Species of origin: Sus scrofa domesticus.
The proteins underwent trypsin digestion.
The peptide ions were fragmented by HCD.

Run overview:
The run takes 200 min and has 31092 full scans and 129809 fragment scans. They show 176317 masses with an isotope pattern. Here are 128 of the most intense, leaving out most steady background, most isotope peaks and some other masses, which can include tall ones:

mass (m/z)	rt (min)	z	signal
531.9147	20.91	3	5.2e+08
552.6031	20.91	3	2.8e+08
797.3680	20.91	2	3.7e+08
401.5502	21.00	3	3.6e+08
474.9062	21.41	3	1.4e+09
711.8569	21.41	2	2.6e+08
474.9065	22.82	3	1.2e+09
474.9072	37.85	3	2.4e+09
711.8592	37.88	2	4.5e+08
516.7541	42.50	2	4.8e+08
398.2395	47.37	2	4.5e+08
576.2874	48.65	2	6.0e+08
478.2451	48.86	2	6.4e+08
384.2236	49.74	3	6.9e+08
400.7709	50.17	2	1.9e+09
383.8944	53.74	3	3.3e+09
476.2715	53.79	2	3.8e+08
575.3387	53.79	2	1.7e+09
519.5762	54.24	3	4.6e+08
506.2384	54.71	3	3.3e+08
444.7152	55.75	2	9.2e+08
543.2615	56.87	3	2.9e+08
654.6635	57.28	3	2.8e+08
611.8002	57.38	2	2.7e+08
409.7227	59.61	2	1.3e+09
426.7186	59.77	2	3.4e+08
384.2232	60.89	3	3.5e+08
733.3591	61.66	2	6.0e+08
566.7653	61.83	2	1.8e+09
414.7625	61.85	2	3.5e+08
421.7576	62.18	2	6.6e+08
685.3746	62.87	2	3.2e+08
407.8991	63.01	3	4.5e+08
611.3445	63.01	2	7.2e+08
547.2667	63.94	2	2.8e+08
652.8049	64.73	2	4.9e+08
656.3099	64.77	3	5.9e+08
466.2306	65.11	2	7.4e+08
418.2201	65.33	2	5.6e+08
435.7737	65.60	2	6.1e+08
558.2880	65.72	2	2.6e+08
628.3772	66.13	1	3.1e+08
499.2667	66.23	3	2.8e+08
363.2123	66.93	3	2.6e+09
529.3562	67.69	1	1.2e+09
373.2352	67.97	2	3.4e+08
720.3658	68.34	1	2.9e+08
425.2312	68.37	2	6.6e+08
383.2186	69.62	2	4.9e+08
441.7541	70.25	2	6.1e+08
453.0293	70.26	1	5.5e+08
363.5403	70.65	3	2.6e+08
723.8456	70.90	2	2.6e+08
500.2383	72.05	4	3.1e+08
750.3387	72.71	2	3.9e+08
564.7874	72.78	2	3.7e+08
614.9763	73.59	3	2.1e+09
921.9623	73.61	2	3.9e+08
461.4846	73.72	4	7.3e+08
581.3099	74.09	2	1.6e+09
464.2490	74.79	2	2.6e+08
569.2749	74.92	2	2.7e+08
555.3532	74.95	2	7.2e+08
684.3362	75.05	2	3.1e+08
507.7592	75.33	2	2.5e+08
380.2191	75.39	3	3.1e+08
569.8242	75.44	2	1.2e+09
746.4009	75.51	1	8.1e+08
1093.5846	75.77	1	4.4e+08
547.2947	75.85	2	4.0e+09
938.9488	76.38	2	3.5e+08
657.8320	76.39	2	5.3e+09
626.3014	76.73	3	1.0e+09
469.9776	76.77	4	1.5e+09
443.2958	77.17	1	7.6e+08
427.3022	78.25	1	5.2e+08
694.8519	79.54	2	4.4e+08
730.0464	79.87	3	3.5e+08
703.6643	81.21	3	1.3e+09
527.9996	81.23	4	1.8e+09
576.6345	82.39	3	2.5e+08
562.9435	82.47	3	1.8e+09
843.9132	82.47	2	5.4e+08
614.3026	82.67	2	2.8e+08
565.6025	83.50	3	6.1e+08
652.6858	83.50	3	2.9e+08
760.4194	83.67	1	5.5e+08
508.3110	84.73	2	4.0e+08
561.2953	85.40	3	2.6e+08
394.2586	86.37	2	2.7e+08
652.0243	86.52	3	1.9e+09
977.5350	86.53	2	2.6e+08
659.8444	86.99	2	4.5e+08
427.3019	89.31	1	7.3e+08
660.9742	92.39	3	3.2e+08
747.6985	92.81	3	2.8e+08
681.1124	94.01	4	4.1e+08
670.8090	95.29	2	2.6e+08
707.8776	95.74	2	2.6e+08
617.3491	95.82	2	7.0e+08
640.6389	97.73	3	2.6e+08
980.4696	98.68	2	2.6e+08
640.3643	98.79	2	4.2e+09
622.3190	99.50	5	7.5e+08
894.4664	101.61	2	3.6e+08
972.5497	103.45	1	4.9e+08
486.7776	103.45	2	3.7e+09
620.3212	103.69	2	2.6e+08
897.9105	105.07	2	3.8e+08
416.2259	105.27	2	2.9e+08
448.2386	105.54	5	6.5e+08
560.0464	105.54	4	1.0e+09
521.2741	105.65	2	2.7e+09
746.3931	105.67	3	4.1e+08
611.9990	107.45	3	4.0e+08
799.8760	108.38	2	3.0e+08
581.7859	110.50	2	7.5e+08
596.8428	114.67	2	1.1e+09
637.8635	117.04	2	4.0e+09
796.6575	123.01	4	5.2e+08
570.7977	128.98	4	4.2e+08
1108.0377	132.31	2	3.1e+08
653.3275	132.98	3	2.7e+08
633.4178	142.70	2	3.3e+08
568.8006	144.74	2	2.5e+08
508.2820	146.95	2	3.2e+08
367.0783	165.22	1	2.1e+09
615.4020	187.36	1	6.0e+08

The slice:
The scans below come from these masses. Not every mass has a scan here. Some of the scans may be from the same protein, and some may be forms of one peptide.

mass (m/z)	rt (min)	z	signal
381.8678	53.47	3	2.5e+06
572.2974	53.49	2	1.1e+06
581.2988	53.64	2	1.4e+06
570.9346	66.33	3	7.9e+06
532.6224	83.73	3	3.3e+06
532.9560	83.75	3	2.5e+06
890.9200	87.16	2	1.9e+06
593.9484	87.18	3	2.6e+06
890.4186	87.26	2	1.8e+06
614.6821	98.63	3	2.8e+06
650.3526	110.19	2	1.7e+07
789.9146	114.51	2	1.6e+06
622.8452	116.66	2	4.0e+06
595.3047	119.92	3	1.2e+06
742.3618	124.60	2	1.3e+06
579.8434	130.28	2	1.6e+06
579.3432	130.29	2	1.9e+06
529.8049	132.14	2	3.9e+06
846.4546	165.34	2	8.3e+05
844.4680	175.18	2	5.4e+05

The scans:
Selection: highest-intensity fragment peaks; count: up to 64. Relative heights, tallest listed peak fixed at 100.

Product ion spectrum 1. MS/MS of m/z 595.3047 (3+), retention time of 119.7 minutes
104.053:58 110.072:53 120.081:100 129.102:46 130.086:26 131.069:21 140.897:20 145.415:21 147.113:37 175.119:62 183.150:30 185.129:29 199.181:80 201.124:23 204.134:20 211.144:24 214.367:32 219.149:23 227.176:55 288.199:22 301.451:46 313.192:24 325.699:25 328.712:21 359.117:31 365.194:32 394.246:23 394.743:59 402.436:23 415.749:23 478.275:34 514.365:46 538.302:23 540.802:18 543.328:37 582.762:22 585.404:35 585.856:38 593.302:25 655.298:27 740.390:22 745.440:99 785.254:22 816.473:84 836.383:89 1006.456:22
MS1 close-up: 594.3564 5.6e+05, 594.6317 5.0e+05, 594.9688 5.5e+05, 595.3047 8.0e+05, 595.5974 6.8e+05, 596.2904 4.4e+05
Fragment matches:
- y(1) +R, 175.119
- y(2) +I, 288.199
- y(4) +LL, 514.365
- y(5) +A, 585.404
- y(6) +C(cam), 745.440
- y(7) +A, 816.473
- b(3) +HNL, 365.194
- b(4) +I, 478.275
- b(5) +D, 593.302
- b(7) +QD, 836.383
- int(DQD), 359.117
- immonium M, 104.053
- immonium H, 110.072
Sequences that fit: {"HNLIDQDMAC(cam)ALLIR at M+1": "99%"}
From: Microtubule-actin cross-linking factor 1 (A0A4X1VUT9)

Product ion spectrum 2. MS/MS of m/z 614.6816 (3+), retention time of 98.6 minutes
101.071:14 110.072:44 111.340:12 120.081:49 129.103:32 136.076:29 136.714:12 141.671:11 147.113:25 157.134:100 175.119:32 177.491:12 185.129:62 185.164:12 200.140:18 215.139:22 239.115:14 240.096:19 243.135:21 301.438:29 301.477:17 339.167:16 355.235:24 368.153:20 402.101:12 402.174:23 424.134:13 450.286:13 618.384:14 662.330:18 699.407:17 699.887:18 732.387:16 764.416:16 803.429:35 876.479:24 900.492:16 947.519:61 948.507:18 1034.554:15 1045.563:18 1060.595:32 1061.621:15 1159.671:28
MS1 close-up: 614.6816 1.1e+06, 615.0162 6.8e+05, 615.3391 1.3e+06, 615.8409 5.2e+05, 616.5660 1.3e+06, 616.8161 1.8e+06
Fragment matches:
- y(1) +R, 175.119
- y(5), 618.384
- y(7) +EE, 876.479
- y(8) +A, 947.519
- y(9) +L, 1060.595
- y(10) +V, 1159.671
- b(2) +AI, 185.129
- y(12)-NH3++, 699.887
- b(7)-H2O, 764.416
- a(2), 157.134
- immonium Q, 101.071
Sequences that fit: {"AILEQQVLAEELTTKR": "90%"}
From: Microtubule-actin cross-linking factor 1 (A0A4X1VUT9)

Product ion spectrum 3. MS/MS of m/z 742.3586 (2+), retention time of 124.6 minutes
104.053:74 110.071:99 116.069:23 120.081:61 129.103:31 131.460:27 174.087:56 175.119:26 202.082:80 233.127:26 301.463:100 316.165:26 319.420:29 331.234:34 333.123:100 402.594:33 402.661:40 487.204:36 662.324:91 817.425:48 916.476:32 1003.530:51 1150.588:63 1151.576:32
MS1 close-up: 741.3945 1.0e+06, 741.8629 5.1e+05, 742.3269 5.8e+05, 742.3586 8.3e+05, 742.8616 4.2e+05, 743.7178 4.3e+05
Fragment matches:
- y(3) +IAK, 331.234
- y(7), 817.425
- y(9) +SV, 1003.530
- y(10) +F, 1150.588
- b(2) +NS, 202.082
- b(3) +M, 333.123
- y(1)-H2O, 129.103
- a(2), 174.087
- int(LDEE), 487.204
- immonium M, 104.053
- immonium F, 120.081
Sequences that fit: {"NSMFSVLDEEIAK at M+1": "90%"}
From: Microtubule-actin cross-linking factor 1 (A0A4X1VUT9)

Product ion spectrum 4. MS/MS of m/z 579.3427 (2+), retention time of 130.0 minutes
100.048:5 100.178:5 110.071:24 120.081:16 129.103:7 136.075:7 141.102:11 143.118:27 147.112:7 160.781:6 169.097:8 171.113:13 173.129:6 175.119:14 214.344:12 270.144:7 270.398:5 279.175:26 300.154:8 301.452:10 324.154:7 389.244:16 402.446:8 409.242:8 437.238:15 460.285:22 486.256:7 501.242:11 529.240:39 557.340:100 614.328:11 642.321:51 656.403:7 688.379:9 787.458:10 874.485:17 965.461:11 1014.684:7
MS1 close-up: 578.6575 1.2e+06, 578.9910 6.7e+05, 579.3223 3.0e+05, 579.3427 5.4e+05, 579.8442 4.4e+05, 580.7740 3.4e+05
Fragment matches:
- y(1) +K, 147.112
- y(3) +IE, 389.244
- y(4) +A, 460.285
- y(6) +VE, 688.379
- y(7) +V, 787.458
- y(8) +S, 874.485
- b(2) +GL, 171.113
- y(1)-H2O, 129.103
- a(2), 143.118
- int(VEA), 300.154
Sequences that fit: {"GLLSVVEAIEK": "99%"}
From: Microtubule-actin cross-linking factor 1 (A0A4X1VUT9)

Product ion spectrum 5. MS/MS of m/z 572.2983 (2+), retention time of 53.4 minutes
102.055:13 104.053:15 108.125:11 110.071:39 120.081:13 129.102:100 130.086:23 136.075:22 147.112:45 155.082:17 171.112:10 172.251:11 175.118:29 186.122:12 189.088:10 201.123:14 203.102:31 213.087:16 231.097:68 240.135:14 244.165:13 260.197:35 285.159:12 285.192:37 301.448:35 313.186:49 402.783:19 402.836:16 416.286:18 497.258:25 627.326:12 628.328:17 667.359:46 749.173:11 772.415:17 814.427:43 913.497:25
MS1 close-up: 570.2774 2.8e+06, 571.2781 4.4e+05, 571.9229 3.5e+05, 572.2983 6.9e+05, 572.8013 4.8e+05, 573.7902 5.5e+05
Fragment matches:
- y(1) +R, 175.118
- y(4) +GHQ, 497.258
- y(6) +GI, 667.359
- y(7) +F, 814.427
- y(8) +V, 913.497
- b(2) +TE, 231.097
- b(2)-H2O, 213.087
- a(2), 203.102
- immonium E, 102.055
- immonium H, 110.071
- immonium F, 120.081
Sequences that fit: {"TEVFGIGHQR": "99%"}
From: Microtubule-actin cross-linking factor 1 (A0A4X1VUT9)

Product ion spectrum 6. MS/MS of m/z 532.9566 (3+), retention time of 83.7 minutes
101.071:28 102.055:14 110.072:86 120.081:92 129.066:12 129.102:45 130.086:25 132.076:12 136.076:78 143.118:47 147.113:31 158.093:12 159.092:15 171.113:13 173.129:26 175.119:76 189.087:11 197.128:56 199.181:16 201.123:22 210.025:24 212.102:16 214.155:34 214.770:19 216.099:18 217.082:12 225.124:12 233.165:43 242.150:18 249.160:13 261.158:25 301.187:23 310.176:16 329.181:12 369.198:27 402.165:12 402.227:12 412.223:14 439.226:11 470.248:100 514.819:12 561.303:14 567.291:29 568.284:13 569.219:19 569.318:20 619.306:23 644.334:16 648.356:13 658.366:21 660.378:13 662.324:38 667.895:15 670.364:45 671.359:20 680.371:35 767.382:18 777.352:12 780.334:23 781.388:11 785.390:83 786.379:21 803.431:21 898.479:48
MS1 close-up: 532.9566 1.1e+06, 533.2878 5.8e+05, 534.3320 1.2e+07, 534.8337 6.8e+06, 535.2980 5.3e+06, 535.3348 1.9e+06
Fragment matches:
- y(1) +R, 175.119
- y(3) +GH, 369.198
- y(4) +T, 470.248
- y(5) +V, 569.318
- y(6) +T, 670.364
- y(7) +D, 785.390
- y(8) +I, 898.479
- b(2) +QL, 242.150
- y(1)-NH3, 158.093
- y(7)-H2O, 767.382
- b(2)-NH3, 225.124
- b(6)-H2O, 567.291
- b(7)-H2O, 680.371
- a(1), 101.071
- a(2), 214.155
- int(TGG), 216.099
- int(TGGI), 329.181
- immonium H, 110.072
Sequences that fit: {"QLQTGGIIDTVTGHR at M+1": "99%"}
From: Microtubule-actin cross-linking factor 1 (A0A4X1VUT9)

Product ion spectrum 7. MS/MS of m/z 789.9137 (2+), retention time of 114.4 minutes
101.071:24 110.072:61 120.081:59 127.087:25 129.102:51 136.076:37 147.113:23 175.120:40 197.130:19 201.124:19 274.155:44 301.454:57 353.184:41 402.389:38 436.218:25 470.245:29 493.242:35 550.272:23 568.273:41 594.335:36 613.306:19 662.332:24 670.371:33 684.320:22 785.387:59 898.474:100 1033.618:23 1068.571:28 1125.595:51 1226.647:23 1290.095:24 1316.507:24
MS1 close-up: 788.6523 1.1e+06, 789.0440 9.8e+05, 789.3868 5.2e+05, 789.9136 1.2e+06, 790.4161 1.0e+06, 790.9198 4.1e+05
Fragment matches:
- y(1) +R, 175.120
- y(4) +TGH, 470.245
- y(6) +TV, 670.371
- y(7) +D, 785.387
- y(8) +I, 898.474
- y(10) +GI, 1068.571
- y(11) +G, 1125.595
- y(12) +T, 1226.647
- b(3) +(pyro)-QLQ, 353.184
- b(6) +TGG, 568.273
- b(4)-H2O, 436.218
- b(5)-H2O, 493.242
- b(6)-H2O, 550.272
- a(2), 197.130
- int(TV), 201.124
- immonium Q, 101.071
- immonium H, 110.072
Sequences that fit: {"(pyro)-QLQTGGIIDTVTGHR": "99%"}
From: Microtubule-actin cross-linking factor 1 (A0A4X1VUT9)

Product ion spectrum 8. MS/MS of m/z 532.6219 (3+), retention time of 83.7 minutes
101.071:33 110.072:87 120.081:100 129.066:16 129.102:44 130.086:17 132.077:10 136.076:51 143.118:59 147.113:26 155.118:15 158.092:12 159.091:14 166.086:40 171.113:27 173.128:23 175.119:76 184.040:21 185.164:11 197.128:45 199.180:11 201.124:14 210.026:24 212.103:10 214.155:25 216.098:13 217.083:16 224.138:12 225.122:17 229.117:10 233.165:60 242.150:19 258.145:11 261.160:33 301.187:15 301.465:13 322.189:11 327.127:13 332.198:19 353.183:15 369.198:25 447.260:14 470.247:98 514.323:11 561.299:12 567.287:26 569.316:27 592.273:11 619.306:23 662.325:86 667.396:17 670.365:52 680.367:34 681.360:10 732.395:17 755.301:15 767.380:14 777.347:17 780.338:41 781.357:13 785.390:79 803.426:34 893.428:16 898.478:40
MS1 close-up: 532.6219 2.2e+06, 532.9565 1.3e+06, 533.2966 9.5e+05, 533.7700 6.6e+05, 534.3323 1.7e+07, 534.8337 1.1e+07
Relative to scan 7, the neutral mass is about 17.03 Da heavier. Shared peaks include scan 7's y(1), y(4), y(6), y(7) and y(8).
Fragment matches:
- y(1) +R, 175.119
- y(3) +GH, 369.198
- y(4) +T, 470.247
- y(5) +V, 569.316
- y(6) +T, 670.365
- y(7) +D, 785.390
- y(8) +I, 898.478
- b(2) +QL, 242.150
- y(1)-NH3, 158.092
- y(7)-H2O, 767.380
- b(2)-H2O, 224.138
- b(2)-NH3, 225.122
- b(3)-NH3, 353.183
- b(6)-H2O, 567.287
- b(7)-H2O, 680.367
- b(7)-NH3, 681.360
- a(1), 101.071
- a(2), 214.155
- int(TGG), 216.098
- int(VTG), 258.145
- immonium H, 110.072
Sequences that fit: {"QLQTGGIIDTVTGHR": "99%"}
From: Microtubule-actin cross-linking factor 1 (A0A4X1VUT9)

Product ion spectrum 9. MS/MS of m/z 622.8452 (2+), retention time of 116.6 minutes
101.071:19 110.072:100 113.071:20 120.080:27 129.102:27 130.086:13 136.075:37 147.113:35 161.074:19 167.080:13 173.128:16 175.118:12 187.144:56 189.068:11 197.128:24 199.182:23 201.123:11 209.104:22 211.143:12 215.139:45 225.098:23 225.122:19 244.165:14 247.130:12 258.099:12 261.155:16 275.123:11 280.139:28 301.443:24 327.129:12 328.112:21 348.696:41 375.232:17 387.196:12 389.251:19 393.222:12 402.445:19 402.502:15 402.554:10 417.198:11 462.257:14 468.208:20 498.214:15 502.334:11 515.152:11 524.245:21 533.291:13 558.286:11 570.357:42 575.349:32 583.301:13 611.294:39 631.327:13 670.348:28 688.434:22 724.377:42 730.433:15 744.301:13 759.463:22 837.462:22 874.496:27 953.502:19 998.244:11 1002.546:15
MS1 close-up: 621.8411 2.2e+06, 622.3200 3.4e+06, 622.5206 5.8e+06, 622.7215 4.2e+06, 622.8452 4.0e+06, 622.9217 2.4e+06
Fragment matches:
- y(1) +R, 175.118
- y(3) +IS, 375.232
- y(5) +SL, 575.349
- y(6) +L, 688.434
- y(7) +A, 759.463
- y(8) +D, 874.496
- y(9) +Q, 1002.546
- b(6), 670.348
- b(2)-H2O, 225.122
- b(4)-H2O, 468.208
- a(2), 215.139
- immonium Q, 101.071
Sequences that fit: {"ELQDALSLISR": "99%"}
From: Microtubule-actin cross-linking factor 1 (A0A4X1VUT9)
Likely interfering peptide: LLSHC(cam)LLVTLAAHHPDDFNPSVHASLDK (5+), giving y(1) 147.113, y(4) 462.257, y(5) 533.291, b(5) 611.294, b(6) 724.377, b(7) 837.462, y(9) 953.502

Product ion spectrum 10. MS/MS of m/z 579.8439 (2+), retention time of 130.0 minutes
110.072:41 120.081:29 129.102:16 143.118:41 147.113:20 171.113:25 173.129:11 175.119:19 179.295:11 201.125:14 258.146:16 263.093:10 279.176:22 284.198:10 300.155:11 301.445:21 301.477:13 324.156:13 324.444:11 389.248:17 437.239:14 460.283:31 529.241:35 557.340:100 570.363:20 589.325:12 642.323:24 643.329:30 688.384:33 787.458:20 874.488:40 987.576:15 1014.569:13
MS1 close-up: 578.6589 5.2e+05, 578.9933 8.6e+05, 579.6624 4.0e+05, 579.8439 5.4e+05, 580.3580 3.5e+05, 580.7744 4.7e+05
Fragment matches:
- y(1) +K, 147.113
- y(4) +AIE, 460.283
- y(5) +E, 589.325
- y(6) +V, 688.384
- y(7) +V, 787.458
- y(8) +S, 874.488
- y(9) +L, 987.576
- b(2) +GL, 171.113
- b(3) +L, 284.198
- y(1)-H2O, 129.102
- y(2)-H2O, 258.146
- a(2), 143.118
- int(VEA), 300.155
Sequences that fit: {"GLLSVVEAIEK at M+1": "99%"}
From: Microtubule-actin cross-linking factor 1 (A0A4X1VUT9)

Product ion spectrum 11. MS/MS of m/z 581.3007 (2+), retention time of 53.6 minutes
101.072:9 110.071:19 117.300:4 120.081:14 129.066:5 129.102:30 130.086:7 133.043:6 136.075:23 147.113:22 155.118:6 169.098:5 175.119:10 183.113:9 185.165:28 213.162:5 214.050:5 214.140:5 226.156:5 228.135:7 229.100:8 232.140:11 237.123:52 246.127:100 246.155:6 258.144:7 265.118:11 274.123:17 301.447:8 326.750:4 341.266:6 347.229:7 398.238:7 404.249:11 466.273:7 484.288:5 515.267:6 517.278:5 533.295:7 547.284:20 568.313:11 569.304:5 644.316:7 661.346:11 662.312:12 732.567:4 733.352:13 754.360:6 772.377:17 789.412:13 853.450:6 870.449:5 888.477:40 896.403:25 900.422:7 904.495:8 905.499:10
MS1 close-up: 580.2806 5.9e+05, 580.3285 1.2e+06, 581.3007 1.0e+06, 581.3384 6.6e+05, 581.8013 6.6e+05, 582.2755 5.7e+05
Fragment matches:
- y(1) +K, 147.113
- y(4) +SGL, 404.249
- y(5) +E, 533.295
- y(6) +Q, 661.346
- y(7) +Q, 789.412
- y(8) +V, 888.477
- b(2) +C(cam)I, 274.123
- y(1)-H2O, 129.102
- y(1)-NH3, 130.086
- y(5)-H2O++, 258.144
- y(6)-NH3, 644.316
- y(7)-NH3, 772.377
- a(1), 133.043
- a(2), 246.127
- immonium Q, 101.072
Sequences that fit: {"C(cam)IVQQESGLK": "99%"}
From: Microtubule-actin cross-linking factor 1 (A0A4X1VUT9)

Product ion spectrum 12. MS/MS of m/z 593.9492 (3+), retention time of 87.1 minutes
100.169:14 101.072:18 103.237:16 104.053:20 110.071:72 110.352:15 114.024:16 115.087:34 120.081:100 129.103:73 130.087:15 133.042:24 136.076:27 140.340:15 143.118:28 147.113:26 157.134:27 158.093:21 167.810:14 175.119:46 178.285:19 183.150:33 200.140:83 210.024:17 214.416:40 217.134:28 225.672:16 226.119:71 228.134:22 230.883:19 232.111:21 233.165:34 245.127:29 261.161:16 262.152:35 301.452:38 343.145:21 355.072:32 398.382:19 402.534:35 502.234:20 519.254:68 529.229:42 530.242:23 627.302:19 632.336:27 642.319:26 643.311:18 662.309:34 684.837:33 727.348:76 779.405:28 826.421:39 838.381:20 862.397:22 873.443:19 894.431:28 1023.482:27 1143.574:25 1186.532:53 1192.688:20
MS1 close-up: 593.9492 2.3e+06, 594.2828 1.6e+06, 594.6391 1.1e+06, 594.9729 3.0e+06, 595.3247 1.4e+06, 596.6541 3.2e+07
Fragment matches:
- y(1) +R, 175.119
- y(2) +S, 262.152
- y(4) +QE, 519.254
- y(5) +L, 632.336
- y(6) +F, 779.405
- y(7) +D, 894.431
- y(8) +E, 1023.482
- y(9) +Y, 1186.532
- y(10)++ +H, 662.309
- b(2) +NL, 228.134
- y(1)-NH3, 158.093
- y(2)-NH3, 245.127
- y(4)-NH3, 502.234
- a(2), 200.140
- immonium Q, 101.072
- immonium H, 110.071
- immonium F, 120.081
- immonium Y, 136.076
Sequences that fit: {"NLQTHYEDFLQESR": "99%"}
From: Microtubule-actin cross-linking factor 1 (A0A4X1VUT9)

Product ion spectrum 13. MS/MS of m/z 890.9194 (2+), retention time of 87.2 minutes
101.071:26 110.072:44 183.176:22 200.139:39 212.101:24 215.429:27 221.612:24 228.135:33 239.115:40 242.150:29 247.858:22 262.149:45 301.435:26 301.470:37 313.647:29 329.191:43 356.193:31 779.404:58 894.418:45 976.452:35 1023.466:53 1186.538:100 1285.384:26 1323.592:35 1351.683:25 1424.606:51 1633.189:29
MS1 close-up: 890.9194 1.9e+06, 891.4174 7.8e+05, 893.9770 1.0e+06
Fragment matches:
- y(2) +SR, 262.149
- y(6), 779.404
- y(7) +D, 894.418
- y(8) +E, 1023.466
- y(9) +Y, 1186.538
- y(10) +H, 1323.592
- b(2) +NL, 228.135
- b(3) +Q, 356.193
- a(2), 200.139
- int(TH), 239.115
- int(LQ), 242.150
- immonium Q, 101.071
- immonium H, 110.072
Sequences that fit: {"NLQTHYEDFLQESR at M+1": "99%"}
From: Microtubule-actin cross-linking factor 1 (A0A4X1VUT9)

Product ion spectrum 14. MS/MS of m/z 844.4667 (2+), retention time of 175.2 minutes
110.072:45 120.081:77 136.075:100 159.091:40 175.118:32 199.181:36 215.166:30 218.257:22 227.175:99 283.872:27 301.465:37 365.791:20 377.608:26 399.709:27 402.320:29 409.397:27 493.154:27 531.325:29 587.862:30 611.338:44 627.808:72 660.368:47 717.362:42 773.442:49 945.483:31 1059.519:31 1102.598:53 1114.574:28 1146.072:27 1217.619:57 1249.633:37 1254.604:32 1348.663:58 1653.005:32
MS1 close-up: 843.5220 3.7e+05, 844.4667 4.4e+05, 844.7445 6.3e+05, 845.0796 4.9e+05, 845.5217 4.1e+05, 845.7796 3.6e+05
Fragment matches:
- y(1) +R, 175.118
- y(5), 531.325
- y(6) +E, 660.368
- y(7) +I, 773.442
- y(10) +SEL, 1102.598
- y(11) +D, 1217.619
- y(12) +M, 1348.663
- b(2) +LL, 227.175
- a(2), 199.181
Sequences that fit: {"LLLMDSELIEALTAR": "99%"}
From: Microtubule-actin cross-linking factor 1 (A0A4X1VUT9)

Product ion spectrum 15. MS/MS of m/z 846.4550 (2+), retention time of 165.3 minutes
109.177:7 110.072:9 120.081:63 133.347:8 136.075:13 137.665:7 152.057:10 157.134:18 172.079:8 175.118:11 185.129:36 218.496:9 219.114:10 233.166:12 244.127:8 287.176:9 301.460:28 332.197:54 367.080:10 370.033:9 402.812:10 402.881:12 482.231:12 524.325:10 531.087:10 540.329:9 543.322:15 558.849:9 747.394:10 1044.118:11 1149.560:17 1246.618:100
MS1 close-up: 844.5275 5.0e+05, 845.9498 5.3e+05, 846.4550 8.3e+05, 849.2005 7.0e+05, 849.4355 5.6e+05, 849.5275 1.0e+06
Fragment matches:
- y(1) +R, 175.118
- y(5), 747.394
- y(9), 1149.560
- y(10) +P, 1246.618
- b(2) +AL, 185.129
- b(3) +F, 332.197
- b(5)-H2O, 524.325
- a(2), 157.134
- immonium F, 120.081
Sequences that fit: {"ALFLPATTEIWSWR at M+1": "90%"}
From: Microtubule-actin cross-linking factor 1 (A0A4X1VUT9)

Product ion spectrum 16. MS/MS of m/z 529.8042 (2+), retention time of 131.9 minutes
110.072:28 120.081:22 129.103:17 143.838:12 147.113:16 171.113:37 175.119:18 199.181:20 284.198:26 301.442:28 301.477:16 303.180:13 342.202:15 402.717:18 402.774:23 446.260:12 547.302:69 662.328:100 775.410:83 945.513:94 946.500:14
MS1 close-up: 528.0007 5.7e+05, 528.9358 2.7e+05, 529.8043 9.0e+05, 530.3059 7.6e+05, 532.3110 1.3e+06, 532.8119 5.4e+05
Fragment matches:
- y(1) +R, 175.119
- y(2) +Q, 303.180
- y(4) +LM, 547.302
- y(5) +D, 662.328
- y(6) +L, 775.410
- y(8) +GL, 945.513
- b(2) +IG, 171.113
- b(3) +L, 284.198
- int(LLD), 342.202
Sequences that fit: {"IGLLDLMQR": "99%"}
From: Microtubule-actin cross-linking factor 1 (A0A4X1VUT9)

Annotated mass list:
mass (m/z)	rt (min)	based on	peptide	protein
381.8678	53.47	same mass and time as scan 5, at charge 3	TEVFGIGHQR	Microtubule-actin cross-linking factor 1 (A0A4X1VUT9)
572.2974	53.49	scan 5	TEVFGIGHQR	Microtubule-actin cross-linking factor 1 (A0A4X1VUT9)
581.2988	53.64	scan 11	C(cam)IVQQESGLK	Microtubule-actin cross-linking factor 1 (A0A4X1VUT9)
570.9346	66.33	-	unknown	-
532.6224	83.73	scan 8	QLQTGGIIDTVTGHR	Microtubule-actin cross-linking factor 1 (A0A4X1VUT9)
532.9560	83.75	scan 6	QLQTGGIIDTVTGHR at M+1	Microtubule-actin cross-linking factor 1 (A0A4X1VUT9)
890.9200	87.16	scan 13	NLQTHYEDFLQESR at M+1	Microtubule-actin cross-linking factor 1 (A0A4X1VUT9)
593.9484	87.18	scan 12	NLQTHYEDFLQESR	Microtubule-actin cross-linking factor 1 (A0A4X1VUT9)
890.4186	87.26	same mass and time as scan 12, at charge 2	NLQTHYEDFLQESR	Microtubule-actin cross-linking factor 1 (A0A4X1VUT9)
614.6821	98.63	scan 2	AILEQQVLAEELTTKR	Microtubule-actin cross-linking factor 1 (A0A4X1VUT9)
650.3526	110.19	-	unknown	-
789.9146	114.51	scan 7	(pyro)-QLQTGGIIDTVTGHR	Microtubule-actin cross-linking factor 1 (A0A4X1VUT9)
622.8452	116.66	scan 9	ELQDALSLISR	Microtubule-actin cross-linking factor 1 (A0A4X1VUT9)
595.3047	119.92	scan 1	HNLIDQDMAC(cam)ALLIR at M+1	Microtubule-actin cross-linking factor 1 (A0A4X1VUT9)
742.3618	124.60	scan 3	NSMFSVLDEEIAK at M+1	Microtubule-actin cross-linking factor 1 (A0A4X1VUT9)
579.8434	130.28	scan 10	GLLSVVEAIEK at M+1	Microtubule-actin cross-linking factor 1 (A0A4X1VUT9)
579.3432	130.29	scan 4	GLLSVVEAIEK	Microtubule-actin cross-linking factor 1 (A0A4X1VUT9)
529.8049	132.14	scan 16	IGLLDLMQR	Microtubule-actin cross-linking factor 1 (A0A4X1VUT9)
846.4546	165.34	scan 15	ALFLPATTEIWSWR at M+1	Microtubule-actin cross-linking factor 1 (A0A4X1VUT9)
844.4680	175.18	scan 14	LLLMDSELIEALTAR	Microtubule-actin cross-linking factor 1 (A0A4X1VUT9)

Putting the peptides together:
- Scans 1, 2, 3, 4, 5, 6, 7, 8, 9, 10, 11, 12, 13, 14, 15 and 16: 12 peptides of Microtubule-actin cross-linking factor 1 (A0A4X1VUT9). These scans cover residues 981-994, 1200-1212, 1452-1467, 1608-1618, 1624-1634, 1702-1720, 1786-1815, 1882-1895, 1978-1992 and 1999-2008 of its 7511 residues.